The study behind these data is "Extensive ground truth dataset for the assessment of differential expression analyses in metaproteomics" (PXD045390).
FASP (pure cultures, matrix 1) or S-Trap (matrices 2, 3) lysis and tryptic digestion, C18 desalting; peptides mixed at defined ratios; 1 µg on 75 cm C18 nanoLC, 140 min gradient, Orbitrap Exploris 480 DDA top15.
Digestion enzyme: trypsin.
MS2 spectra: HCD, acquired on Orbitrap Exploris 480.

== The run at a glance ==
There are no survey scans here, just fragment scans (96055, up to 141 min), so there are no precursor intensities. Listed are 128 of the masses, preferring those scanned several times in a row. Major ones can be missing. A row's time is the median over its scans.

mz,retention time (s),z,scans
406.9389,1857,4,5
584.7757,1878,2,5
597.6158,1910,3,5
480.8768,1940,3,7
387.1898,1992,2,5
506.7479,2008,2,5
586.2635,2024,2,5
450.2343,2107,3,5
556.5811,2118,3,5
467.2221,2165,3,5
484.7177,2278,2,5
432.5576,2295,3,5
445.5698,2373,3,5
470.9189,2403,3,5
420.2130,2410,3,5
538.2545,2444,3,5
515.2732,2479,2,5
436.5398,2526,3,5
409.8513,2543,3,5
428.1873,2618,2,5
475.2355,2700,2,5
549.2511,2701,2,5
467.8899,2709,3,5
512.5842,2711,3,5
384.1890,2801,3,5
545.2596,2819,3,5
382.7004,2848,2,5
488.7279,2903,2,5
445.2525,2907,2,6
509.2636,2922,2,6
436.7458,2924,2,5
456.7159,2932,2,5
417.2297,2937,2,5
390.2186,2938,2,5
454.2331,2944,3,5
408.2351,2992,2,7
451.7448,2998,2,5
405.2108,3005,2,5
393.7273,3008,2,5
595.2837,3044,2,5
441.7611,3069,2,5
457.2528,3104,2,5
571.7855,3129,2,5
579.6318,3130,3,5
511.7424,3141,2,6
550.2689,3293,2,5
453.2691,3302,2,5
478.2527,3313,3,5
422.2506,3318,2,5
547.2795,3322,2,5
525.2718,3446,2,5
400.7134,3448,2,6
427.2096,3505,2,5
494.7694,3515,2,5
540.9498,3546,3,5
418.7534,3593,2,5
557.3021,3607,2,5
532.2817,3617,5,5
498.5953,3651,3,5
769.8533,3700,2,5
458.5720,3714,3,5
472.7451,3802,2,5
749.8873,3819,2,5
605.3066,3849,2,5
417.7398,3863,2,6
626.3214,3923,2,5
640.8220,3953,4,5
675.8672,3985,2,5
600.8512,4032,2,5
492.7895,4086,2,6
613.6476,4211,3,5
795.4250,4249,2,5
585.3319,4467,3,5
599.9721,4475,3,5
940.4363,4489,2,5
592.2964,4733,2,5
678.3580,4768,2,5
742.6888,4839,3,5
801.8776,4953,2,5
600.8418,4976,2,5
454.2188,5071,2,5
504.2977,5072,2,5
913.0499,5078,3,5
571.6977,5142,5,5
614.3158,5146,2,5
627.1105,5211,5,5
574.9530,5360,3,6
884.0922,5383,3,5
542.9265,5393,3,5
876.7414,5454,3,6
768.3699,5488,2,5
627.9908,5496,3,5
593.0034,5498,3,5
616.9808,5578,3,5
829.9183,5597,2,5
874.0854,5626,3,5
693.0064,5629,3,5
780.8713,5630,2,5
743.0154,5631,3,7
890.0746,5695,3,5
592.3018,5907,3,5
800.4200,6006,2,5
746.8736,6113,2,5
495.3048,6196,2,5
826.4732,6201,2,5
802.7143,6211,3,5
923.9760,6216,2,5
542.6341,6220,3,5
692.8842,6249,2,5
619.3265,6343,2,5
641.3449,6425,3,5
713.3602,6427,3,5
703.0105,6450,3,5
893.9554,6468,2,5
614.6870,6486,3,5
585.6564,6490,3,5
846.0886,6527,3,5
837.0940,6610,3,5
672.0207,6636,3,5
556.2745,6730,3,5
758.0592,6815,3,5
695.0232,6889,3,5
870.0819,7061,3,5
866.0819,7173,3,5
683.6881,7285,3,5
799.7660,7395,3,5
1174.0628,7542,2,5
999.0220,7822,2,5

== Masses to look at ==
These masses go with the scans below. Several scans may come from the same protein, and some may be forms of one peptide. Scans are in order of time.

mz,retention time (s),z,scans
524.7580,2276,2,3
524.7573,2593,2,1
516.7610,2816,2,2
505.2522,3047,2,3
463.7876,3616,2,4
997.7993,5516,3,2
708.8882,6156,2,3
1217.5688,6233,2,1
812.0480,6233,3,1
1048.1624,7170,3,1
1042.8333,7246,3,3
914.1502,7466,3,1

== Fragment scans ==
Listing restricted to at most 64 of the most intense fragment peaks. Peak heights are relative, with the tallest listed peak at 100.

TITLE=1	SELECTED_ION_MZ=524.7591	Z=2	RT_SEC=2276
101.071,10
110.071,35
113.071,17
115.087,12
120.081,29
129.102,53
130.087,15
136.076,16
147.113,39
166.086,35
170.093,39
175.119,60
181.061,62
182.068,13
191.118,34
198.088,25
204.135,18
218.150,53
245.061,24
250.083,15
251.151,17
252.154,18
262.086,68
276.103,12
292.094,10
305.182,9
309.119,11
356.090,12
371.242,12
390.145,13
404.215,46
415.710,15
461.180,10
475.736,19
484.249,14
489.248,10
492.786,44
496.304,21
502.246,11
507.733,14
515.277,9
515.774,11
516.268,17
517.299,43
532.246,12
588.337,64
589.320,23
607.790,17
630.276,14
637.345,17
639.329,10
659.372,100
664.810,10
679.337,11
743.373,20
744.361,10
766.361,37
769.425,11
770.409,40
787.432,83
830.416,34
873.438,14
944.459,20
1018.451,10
Suggested sequence: NM(ox)QAALGEAK, 99%
Ions assigned: y1+ 147.11, y2+ 218.15, y4+ 404.22, y5+ 517.30, y6+ 588.34, y7+ 659.37, y8+ 787.43, b2+ 262.09, b3+ 390.15, b4+ 461.18, y1-H2O+ 129.10, y1-NH3+ 130.09, y8-H2O+ 769.43, y8-NH3+ 770.41, b2-CH4SO+ 198.09, b2-NH3+ 245.06, imm. Q 101.07

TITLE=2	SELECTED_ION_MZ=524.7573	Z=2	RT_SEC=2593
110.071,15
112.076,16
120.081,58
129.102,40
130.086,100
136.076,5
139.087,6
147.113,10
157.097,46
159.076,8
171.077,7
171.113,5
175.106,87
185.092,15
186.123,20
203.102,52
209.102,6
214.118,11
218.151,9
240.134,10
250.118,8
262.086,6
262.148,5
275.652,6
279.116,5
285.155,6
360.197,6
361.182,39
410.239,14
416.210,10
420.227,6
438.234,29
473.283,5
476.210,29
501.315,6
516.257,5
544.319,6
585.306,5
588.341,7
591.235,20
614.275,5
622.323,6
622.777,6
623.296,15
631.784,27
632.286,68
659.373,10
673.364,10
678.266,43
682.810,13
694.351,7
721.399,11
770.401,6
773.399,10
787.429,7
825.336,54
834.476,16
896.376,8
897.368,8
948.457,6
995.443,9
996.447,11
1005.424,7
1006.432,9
Same precursor as scan 1, but 5 min later. Recurring here: scan 1's b2+, y1+, y2+, y6+, y7+ and y8+.
Suggested sequence: NM(ox)QAALGEAK, 90%
Ions assigned: y1+ 147.11, y2+ 218.15, y6+ 588.34, y7+ 659.37, y8+ 787.43, b2+ 262.09, y1-H2O+ 129.10, y1-NH3+ 130.09, y8-NH3+ 770.40

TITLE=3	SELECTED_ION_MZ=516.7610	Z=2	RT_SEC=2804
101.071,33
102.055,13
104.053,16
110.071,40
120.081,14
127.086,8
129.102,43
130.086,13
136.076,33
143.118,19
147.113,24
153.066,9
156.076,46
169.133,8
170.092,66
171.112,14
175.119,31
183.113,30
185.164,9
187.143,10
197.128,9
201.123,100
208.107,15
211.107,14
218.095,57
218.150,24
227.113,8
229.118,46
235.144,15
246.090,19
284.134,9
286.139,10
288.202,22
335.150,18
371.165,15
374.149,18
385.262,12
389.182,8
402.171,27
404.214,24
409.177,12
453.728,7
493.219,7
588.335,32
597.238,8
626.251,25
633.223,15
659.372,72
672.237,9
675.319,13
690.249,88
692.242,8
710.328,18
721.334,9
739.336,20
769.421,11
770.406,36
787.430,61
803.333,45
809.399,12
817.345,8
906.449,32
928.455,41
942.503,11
Relative to scan 2, the neutral mass is about 15.99 Da lighter. Recurring here: that scan's y1+, y2+, y6+, y7+ and y8+. Shifted by that mass: scan 2's b2+ to 246.09.
Suggested sequence: NMQAALGEAK, 99%
Ions assigned: y1+ 147.11, y2+ 218.15, y4+ 404.21, y6+ 588.34, y7+ 659.37, y8+ 787.43, b2+ 246.09, b3+ 374.15, y1-H2O+ 129.10, y1-NH3+ 130.09, y2-NH3+ 201.12, y8-H2O+ 769.42, y8-NH3+ 770.41, a2+ 218.10, imm. Q 101.07, imm. E 102.06, imm. M 104.05
Looks chimeric with: EVLGDM(ox)SGAH (2+), giving y1+ 156.08, y2+ 227.11, b2+ 229.12, y3+ 284.13, y4+ 371.17, y7+ 690.25, y8+ 803.33

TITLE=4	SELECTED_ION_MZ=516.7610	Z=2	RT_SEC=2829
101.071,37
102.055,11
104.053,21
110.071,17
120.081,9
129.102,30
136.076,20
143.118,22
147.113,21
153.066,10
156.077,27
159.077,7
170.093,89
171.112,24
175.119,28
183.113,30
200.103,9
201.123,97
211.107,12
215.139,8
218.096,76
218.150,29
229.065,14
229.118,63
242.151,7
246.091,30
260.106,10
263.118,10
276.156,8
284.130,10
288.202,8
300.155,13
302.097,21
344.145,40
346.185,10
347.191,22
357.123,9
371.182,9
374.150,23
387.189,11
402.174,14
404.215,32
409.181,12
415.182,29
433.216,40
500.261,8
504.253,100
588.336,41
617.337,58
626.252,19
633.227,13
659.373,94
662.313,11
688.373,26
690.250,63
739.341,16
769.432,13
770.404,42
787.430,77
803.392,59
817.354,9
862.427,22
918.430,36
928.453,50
The same precursor as scan 3 and at about the same time. Recurring here: scan 3's b2+, b3+, y1+, y2+, y4+, y6+, y7+ and y8+.
Suggested sequence: NMQAALGEAK, 99%
Ions assigned: y1+ 147.11, y2+ 218.15, y3+ 347.19, y4+ 404.22, y6+ 588.34, y7+ 659.37, y8+ 787.43, b2+ 246.09, b3+ 374.15, y1-H2O+ 129.10, y2-NH3+ 201.12, y4-NH3+ 387.19, y8-NH3+ 770.40, b2-NH3+ 229.07, b3-NH3+ 357.12, a2+ 218.10, int(ALG) 242.15, int(LGE) 300.16, imm. Q 101.07, imm. E 102.06, imm. M 104.05
Looks chimeric with: LDDALASGNR (2+), giving y1+ 175.12, b2+ 229.12, b3+ 344.15, y3+ 346.19, b4+ 415.18, y4+ 433.22, y5+ 504.25, y6+ 617.34, y7+ 688.37, y9+ 918.43

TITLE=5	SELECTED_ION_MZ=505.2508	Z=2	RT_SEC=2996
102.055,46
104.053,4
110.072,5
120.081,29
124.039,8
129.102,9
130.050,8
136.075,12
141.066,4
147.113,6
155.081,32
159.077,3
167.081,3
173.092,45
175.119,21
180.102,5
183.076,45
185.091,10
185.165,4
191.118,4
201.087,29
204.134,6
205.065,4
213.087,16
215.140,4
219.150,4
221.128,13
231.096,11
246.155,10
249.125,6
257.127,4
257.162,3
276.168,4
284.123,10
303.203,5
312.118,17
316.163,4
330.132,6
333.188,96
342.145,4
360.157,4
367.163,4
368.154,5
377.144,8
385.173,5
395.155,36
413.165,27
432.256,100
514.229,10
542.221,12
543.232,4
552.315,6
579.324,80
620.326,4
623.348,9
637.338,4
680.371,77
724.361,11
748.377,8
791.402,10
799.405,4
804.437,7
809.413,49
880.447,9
Suggested sequence: EAETFVSAR, 99%
Ions assigned: y1+ 175.12, y2+ 246.16, y3+ 333.19, y4+ 432.26, y5+ 579.32, y6+ 680.37, y7+ 809.41, y8+ 880.45, b2+ 201.09, b3+ 330.13, y3-NH3+ 316.16, y7-H2O+ 791.40, b2-H2O+ 183.08, b3-H2O+ 312.12, b4-H2O+ 413.17, a1+ 102.06, a2+ 173.09, int(SA-H2O) 141.07, int(SA) 159.08, int(ET-H2O) 213.09, int(TF-CO) 221.13, int(ET) 231.10, int(TF) 249.13, imm. F 120.08

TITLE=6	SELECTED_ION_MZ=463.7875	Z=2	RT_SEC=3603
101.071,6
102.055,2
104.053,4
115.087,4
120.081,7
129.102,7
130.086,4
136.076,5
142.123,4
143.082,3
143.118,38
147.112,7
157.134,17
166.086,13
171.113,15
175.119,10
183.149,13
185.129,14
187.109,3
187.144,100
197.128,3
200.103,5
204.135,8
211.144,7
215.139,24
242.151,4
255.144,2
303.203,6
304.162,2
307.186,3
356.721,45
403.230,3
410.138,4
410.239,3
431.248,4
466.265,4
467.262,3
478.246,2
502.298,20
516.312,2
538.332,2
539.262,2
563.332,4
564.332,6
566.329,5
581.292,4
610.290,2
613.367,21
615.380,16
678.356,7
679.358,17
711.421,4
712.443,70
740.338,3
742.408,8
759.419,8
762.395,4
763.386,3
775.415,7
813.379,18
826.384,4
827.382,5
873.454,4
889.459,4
Suggested sequence: TLPLAQGVK, 98%
Ions assigned: y1+ 147.11, y3+ 303.20, y5+ 502.30, y6+ 615.38, y7++ 356.72, b2+ 215.14, y1-H2O+ 129.10, y1-NH3+ 130.09, b2-H2O+ 197.13, a2+ 187.14, int(LP-CO) 183.15, int(AQ) 200.10, int(LP) 211.14, int(PLAQ) 410.24, int(PLAQG) 467.26, int(PLAQGV) 566.33, imm. Q 101.07
Looks chimeric with: ALEPIVER (2+), giving y1+ 175.12, b2+ 185.13, y2+ 304.16, y3+ 403.23, y4+ 516.31, y5+ 613.37, y6+ 742.41

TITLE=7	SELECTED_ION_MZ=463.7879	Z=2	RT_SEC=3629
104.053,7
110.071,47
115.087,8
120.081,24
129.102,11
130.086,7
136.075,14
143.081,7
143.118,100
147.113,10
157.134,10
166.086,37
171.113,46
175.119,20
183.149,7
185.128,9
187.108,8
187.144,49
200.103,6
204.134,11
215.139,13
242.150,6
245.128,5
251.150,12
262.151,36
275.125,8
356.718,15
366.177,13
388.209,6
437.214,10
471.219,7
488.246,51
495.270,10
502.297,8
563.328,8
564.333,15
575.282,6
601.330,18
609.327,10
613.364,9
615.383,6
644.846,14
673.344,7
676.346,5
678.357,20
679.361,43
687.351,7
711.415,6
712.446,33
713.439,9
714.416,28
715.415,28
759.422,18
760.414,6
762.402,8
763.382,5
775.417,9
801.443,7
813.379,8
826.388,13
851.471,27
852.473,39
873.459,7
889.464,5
The same precursor as scan 6 and at about the same time. Recurring here: scan 6's b2+, y1+, y5+, y6+ and y7++.
Suggested sequence: TLPLAQGVK, 90%
Ions assigned: y1+ 147.11, y5+ 502.30, y6+ 615.38, y7+ 712.45, y7++ 356.72, b2+ 215.14, y1-H2O+ 129.10, y1-NH3+ 130.09, a2+ 187.14
Looks chimeric with: VADIHHLLPESR (3+), giving b2+ 171.11, y1+ 175.12, y2+ 262.15, y4+ 488.25, y5+ 601.33, b6+ 673.34, y6+ 714.42, y7+ 851.47

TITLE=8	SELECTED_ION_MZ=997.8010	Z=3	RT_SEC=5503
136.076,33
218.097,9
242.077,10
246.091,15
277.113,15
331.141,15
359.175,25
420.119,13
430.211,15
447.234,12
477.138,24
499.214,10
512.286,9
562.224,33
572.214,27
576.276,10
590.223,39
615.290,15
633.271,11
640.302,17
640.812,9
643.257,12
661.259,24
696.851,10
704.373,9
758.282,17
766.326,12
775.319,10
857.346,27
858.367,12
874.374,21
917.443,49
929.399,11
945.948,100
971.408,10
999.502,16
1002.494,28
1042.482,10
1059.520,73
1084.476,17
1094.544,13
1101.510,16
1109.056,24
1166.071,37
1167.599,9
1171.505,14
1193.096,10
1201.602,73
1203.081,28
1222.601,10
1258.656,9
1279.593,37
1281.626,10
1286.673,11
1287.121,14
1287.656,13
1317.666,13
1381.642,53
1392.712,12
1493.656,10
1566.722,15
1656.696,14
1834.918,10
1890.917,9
Suggested sequence: GSDC(cam)GIANVNLGPSGAEIGGAFGGEKETGGGR, 90%
Ions assigned: y5+ 447.23, y6+ 576.28, y7+ 704.37, y13+ 1222.60, y14+ 1279.59, y14++ 640.30, y15+ 1392.71, y15++ 696.85, y20++ 917.44, y21+ 1890.92, y21++ 945.95, y22++ 1002.49, y23++ 1059.52, y24++ 1109.06, y25++ 1166.07, y26++ 1201.60, b4+ 420.12, b5+ 477.14, b6+ 590.22, b7+ 661.26, b8+ 775.32, b9+ 874.37, b11+ 1101.51, y5-NH3+ 430.21, y26-NH3++ 1193.10, b3-H2O+ 242.08, b6-H2O+ 572.21, b7-H2O+ 643.26, b8-NH3+ 758.28, b9-NH3+ 857.35, b10-NH3+ 971.41, b11-NH3+ 1084.48, b15-H2O+ 1381.64, a7+ 633.27

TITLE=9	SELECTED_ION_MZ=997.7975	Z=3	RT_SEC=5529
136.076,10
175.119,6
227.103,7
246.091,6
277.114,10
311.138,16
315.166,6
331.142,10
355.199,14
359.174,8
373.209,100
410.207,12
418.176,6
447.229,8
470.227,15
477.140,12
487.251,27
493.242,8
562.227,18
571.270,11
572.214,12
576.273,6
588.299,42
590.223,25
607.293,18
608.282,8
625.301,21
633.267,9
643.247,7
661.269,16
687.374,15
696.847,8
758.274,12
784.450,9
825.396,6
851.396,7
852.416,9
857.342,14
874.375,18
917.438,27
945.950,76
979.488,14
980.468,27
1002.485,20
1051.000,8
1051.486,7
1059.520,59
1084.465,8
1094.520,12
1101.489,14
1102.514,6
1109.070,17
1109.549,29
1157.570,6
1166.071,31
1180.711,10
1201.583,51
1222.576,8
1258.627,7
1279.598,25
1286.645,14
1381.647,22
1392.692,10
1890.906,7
The same precursor as scan 8 and at about the same time. Recurring here: scan 8's y15++, y20++, y21+, y21++, y22++, y23++, y25++ and y26++.
Suggested sequence: GSDC(cam)GIANVNLGPSGAEIGGAFGGEKETGGGR, 99%
Ions assigned: y1+ 175.12, y5+ 447.23, y6+ 576.27, y11+ 1094.52, y13+ 1222.58, y14+ 1279.60, y15+ 1392.69, y15++ 696.85, y18++ 825.40, y20++ 917.44, y21+ 1890.91, y21++ 945.95, y22++ 1002.49, y23++ 1059.52, y25++ 1166.07, y26++ 1201.58, y28++ 1286.65, b5+ 477.14, b6+ 590.22, b7+ 661.27, b9+ 874.38, b11+ 1101.49, y23-NH3++ 1051.00, y25-NH3++ 1157.57, b6-H2O+ 572.21, b7-H2O+ 643.25, b8-NH3+ 758.27, b9-NH3+ 857.34, b11-NH3+ 1084.47, a6+ 562.23, a7+ 633.27, int(GEK) 315.17, int(C(cam)GI) 331.14, int(LGPS) 355.20

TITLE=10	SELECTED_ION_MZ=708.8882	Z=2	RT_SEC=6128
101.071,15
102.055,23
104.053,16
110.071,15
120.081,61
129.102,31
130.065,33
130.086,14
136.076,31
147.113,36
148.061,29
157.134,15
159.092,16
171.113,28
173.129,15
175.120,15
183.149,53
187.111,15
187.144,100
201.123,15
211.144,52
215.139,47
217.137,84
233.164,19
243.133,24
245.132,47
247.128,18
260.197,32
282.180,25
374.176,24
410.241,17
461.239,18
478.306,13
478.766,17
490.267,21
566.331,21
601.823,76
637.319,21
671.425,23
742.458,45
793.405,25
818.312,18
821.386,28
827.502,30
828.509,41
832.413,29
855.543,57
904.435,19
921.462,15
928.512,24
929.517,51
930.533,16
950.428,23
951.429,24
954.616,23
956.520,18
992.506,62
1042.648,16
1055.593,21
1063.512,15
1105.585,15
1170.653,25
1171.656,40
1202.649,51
Relative to scan 7, the neutral mass is about 490.20 Da heavier. The peaks in common include scan 7's b2+. Moved by the same mass, divided by the ion's charge: scan 7's y1+ to 637.32 (y5+ here), y5+ to 992.51 (y9+ here), y6+ to 1105.59 (y10+ here), y7+ to 1202.65 (y11+ here), y7++ to 601.82 (y11++ here).
Suggested sequence: TLPLAQGVKFDVE, 99%
Ions assigned: y1+ 148.06, y2+ 247.13, y5+ 637.32, y7+ 793.41, y8+ 921.46, y8++ 461.24, y9+ 992.51, y10+ 1105.59, y11+ 1202.65, y11++ 601.82, b2+ 215.14, b11+ 1170.65, y8-NH3+ 904.44, b5-H2O+ 478.31, a2+ 187.14, int(PLA) 282.18, int(PLAQ) 410.24, int(VKFD) 490.27, int(PLAQGV) 566.33, imm. Q 101.07, imm. E 102.06, imm. F 120.08
Looks chimeric with: VDGDSESQVAAIESC(cam)IADGAK (3+), giving y1+ 147.11, b8+ 818.31, y8+ 821.39, y9+ 950.43, y10+ 1063.51

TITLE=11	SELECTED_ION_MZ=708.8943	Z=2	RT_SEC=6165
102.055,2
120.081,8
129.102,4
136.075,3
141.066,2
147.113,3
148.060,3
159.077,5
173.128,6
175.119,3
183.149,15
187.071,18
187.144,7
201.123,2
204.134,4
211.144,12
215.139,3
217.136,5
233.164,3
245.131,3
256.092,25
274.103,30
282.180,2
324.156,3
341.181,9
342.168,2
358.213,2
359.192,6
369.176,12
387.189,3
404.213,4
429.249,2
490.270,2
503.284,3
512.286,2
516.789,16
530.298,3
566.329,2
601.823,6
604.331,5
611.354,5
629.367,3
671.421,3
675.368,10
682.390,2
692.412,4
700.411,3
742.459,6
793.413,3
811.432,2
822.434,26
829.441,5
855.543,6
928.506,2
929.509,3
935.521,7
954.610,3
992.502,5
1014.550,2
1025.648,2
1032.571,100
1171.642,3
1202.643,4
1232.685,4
The same precursor as scan 10. Recurring here: that scan's b2+, y1+, y7+, y9+, y11+ and y11++.
Suggested sequence: TLPLAQGVKFDVE, 90%
Ions assigned: y1+ 148.06, y7+ 793.41, y9+ 992.50, y11+ 1202.64, y11++ 601.82, b2+ 215.14, a2+ 187.14, imm. E 102.06, imm. F 120.08
Looks chimeric with: GESLPIFATVAEGK (2+), giving y1+ 147.11, b2+ 187.07, y2+ 204.13, b3+ 274.10, b4+ 387.19, y4+ 404.21, y5+ 503.28, y6+ 604.33, y7+ 675.37, y8+ 822.43, y9+ 935.52, y10+ 1032.57, y12+ 1232.69

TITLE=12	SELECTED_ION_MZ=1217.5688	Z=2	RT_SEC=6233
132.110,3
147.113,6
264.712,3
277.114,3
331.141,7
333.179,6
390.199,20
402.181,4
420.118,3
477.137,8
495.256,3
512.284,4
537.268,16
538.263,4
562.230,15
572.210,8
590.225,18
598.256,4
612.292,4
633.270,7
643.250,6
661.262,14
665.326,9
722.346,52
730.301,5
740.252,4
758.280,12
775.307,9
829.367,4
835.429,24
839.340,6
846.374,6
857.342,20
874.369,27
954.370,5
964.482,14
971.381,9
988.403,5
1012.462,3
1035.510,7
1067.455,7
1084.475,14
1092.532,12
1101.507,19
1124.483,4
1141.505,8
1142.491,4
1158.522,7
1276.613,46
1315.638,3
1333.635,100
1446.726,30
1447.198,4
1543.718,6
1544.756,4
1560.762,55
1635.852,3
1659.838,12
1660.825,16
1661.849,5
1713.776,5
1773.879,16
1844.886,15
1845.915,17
Against scan 9, this peptide measures about 557.25 Da lighter. Shared peaks include that scan's b5+, b6+, b7+, b9+ and b11+. Moved by the same mass: that scan's y11+ to 537.27 (y5+ here), y13+ to 665.33 (y7+ here), y14+ to 722.35 (y8+ here), y15+ to 835.43 (y9+ here), y21+ to 1333.64 (y15+ here).
Suggested sequence: GSDC(cam)GIANVNLGPSGAEIGGAFGGEK, 99%
Ions assigned: y1+ 147.11, y3+ 333.18, y4+ 390.20, y5+ 537.27, y7+ 665.33, y8+ 722.35, y9+ 835.43, y10+ 964.48, y11+ 1035.51, y12+ 1092.53, y14+ 1276.61, y15+ 1333.64, y16+ 1446.73, y17+ 1560.76, y18+ 1659.84, y19+ 1773.88, b4+ 420.12, b5+ 477.14, b6+ 590.23, b7+ 661.26, b8+ 775.31, b9+ 874.37, b10+ 988.40, b11+ 1101.51, b12+ 1158.52, y15-H2O+ 1315.64, b6-H2O+ 572.21, b7-H2O+ 643.25, b8-NH3+ 758.28, b9-NH3+ 857.34, b10-NH3+ 971.38, b11-NH3+ 1084.48, b12-NH3+ 1141.51, a6+ 562.23, a7+ 633.27, a9+ 846.37, int(C(cam)GI) 331.14, int(C(cam)GIA) 402.18

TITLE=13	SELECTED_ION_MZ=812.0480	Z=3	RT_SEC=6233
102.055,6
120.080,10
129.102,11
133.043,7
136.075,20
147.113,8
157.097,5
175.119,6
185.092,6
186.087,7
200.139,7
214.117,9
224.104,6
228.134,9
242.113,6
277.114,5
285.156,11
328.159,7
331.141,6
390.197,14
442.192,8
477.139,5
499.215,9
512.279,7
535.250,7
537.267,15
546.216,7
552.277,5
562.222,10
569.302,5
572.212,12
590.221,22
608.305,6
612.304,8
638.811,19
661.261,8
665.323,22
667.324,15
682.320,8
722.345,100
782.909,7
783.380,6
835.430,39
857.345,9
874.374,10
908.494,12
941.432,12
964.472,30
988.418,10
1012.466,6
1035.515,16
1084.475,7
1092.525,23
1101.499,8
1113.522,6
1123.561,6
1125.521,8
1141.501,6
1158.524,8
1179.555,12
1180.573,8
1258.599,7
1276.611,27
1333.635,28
Same neutral mass as scan 12, in a different charge state and at about the same time. Recurring here: scan 12's y7+, y8+, y9+, y10+, y11+, y12+, y14+ and y15+.
Suggested sequence: GSDC(cam)GIANVNLGPSGAEIGGAFGGEK, 99%
Ions assigned: y1+ 147.11, y4+ 390.20, y5+ 537.27, y6+ 608.31, y7+ 665.32, y8+ 722.35, y9+ 835.43, y10+ 964.47, y11+ 1035.52, y12+ 1092.53, y13+ 1179.56, y14+ 1276.61, y14++ 638.81, y15+ 1333.64, y15++ 667.32, b5+ 477.14, b6+ 590.22, b7+ 661.26, b9+ 874.37, b10+ 988.42, b11+ 1101.50, b12+ 1158.52, y1-H2O+ 129.10, y14-H2O+ 1258.60, b6-H2O+ 572.21, b9-NH3+ 857.35, b11-NH3+ 1084.48, b12-NH3+ 1141.50, int(PS-CO) 157.10, int(PS) 185.09, int(AN) 186.09, int(NL-CO) 200.14, int(NV) 214.12, int(GPS-H2O) 224.10, int(NL) 228.13, int(GPS) 242.11, int(ANV) 285.16, int(NVN) 328.16, int(C(cam)GI) 331.14, int(PSGAE) 442.19, imm. E 102.06, imm. F 120.08, imm. C(cam) 133.04

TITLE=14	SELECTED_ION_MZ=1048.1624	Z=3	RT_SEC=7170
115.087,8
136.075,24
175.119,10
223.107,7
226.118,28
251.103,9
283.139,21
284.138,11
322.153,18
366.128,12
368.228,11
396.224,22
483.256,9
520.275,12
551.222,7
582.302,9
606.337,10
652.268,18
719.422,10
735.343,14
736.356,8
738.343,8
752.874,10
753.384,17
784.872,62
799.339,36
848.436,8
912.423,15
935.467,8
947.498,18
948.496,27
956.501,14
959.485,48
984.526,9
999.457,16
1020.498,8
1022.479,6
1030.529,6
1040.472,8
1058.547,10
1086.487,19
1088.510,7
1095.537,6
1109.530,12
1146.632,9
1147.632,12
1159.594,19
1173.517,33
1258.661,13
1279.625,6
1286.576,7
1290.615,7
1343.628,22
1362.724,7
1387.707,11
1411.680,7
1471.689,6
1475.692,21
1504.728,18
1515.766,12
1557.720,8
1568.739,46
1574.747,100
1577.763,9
Suggested sequence: YSDFDEVLALHNAVPQGLSSSIFTNDM(ox)R, 99%
Ions assigned: y1+ 175.12, y2+ 322.15, y4+ 551.22, y5+ 652.27, y6+ 799.34, y7+ 912.42, y8+ 999.46, y9+ 1086.49, y10+ 1173.52, y12+ 1343.63, y13+ 1471.69, y13++ 736.36, y14+ 1568.74, y14++ 784.87, b2+ 251.10, b3+ 366.13, b9+ 1040.47, b11+ 1290.62, b13+ 1475.69, b13++ 738.34, b14+ 1574.75, y6-CH4SO+ 735.34, y12-CH4SO+ 1279.63, y14-CH4SO++ 752.87, b14-NH3+ 1557.72, b19-NH3++ 1020.50, a2+ 223.11, int(PQ) 226.12, int(AVPQ) 396.22, int(PQGLS) 483.26, imm. Y 136.08
Looks chimeric with: GQPWLQEVTVPDNLPFEK (2+), giving b3+ 283.14, y4+ 520.28, b5+ 582.30, y8+ 959.49, y9+ 1058.55, y10+ 1159.59, y11+ 1258.66, y12+ 1387.71, y13+ 1515.77

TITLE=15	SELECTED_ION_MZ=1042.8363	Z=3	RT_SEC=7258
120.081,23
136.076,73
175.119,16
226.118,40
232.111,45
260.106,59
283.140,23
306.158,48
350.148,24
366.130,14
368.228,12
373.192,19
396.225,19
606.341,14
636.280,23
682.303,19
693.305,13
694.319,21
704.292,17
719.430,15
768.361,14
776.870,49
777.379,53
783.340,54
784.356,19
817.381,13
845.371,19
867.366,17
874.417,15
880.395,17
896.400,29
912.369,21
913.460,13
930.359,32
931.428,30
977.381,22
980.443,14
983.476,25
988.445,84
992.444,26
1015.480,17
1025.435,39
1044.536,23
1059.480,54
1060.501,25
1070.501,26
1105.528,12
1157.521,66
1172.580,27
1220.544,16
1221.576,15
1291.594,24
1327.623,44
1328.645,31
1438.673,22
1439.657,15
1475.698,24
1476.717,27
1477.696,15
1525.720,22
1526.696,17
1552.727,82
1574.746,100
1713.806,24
Compared with scan 14, the neutral mass is about 15.98 Da lighter. Shared peaks include scan 14's b3+, b13+, b14+ and y1+. Shifted by that mass: scan 14's y5+ to 636.28, y8+ to 983.48, y9+ to 1070.50, y10+ to 1157.52, y12+ to 1327.62.
Suggested sequence: YSDFDEVLALHNAVPQGLSSSIFTNDMR, 90%
Ions assigned: y1+ 175.12, y2+ 306.16, y5+ 636.28, y6+ 783.34, y8+ 983.48, y9+ 1070.50, y10+ 1157.52, y12+ 1327.62, y14+ 1552.73, y14++ 776.87, y26++ 1438.67, b3+ 366.13, b13+ 1475.70, b14+ 1574.75, b22++ 1172.58, b27++ 1476.72, y14-NH3++ 768.36, b12-NH3++ 694.32, int(PQ) 226.12, int(PQG) 283.14, int(AVPQ) 396.23, imm. F 120.08, imm. Y 136.08

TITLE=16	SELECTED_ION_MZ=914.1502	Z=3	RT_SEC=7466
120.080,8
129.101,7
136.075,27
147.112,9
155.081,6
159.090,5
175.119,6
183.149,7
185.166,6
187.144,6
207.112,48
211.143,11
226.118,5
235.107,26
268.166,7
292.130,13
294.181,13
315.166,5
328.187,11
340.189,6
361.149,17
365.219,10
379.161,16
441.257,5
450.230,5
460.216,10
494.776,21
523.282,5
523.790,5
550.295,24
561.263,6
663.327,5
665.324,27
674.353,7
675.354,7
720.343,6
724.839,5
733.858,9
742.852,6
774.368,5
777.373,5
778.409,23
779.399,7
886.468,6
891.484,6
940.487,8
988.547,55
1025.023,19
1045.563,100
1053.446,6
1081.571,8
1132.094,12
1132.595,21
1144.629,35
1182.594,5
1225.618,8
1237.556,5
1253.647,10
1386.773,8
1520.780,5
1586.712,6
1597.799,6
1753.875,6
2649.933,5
Suggested sequence: AYGSVTIGNPLETGTLVGPLIDGQAFK + a sodium ion in place of a proton (+21.982 Da) (site open), 90%
Ions assigned: y1+ 147.11, y2+ 294.18, y3+ 365.22, y5+ 550.30, y6+ 665.32, y7+ 778.41, y8+ 891.48, y9+ 988.55, y9++ 494.78, y10+ 1045.56, y10++ 523.28, y11+ 1144.63, y20++ 1025.02, y21++ 1081.57, y22++ 1132.09, y25++ 1253.65, b2+ 235.11, b3+ 292.13, b4+ 379.16, y1-H2O+ 129.10, b4-H2O+ 361.15, b5-H2O+ 460.22, b6-H2O+ 561.26, b7-H2O+ 674.35, a2+ 207.11, int(GP) 155.08, int(PL-CO) 183.15, int(PL) 211.14, int(GPL) 268.17, imm. F 120.08, imm. Y 136.08, y22++ M+1 1132.60

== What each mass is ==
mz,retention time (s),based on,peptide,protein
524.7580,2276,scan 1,NM(ox)QAALGEAK,pcd
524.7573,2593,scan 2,NM(ox)QAALGEAK,pcd
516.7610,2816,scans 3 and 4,NMQAALGEAK,pcd
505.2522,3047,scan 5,EAETFVSAR,pcd
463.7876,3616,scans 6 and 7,TLPLAQGVK,pcd
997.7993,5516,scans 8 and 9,GSDC(cam)GIANVNLGPSGAEIGGAFGGEKETGGGR,pcd
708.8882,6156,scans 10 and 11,TLPLAQGVKFDVE,pcd
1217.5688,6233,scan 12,GSDC(cam)GIANVNLGPSGAEIGGAFGGEK,pcd
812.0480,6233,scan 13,GSDC(cam)GIANVNLGPSGAEIGGAFGGEK,pcd
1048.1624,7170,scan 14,YSDFDEVLALHNAVPQGLSSSIFTNDM(ox)R,pcd
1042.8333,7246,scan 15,YSDFDEVLALHNAVPQGLSSSIFTNDMR,pcd
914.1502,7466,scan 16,AYGSVTIGNPLETGTLVGPLIDGQAFK with a sodium ion in place of a proton (+21.982 Da) (unlocalised),pcd

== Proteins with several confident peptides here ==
- Scans 1, 2, 3, 4, 5, 6, 7, 8, 9, 10, 11, 12, 13, 14, 15 and 16: 8 peptides of aldehyde dehydrogenase (NAD(+)) (pcd, Q1MAH0, Rhizobium johnstonii). These scans cover residues 323-359, 409-477 and 500-512 of its 512 residues.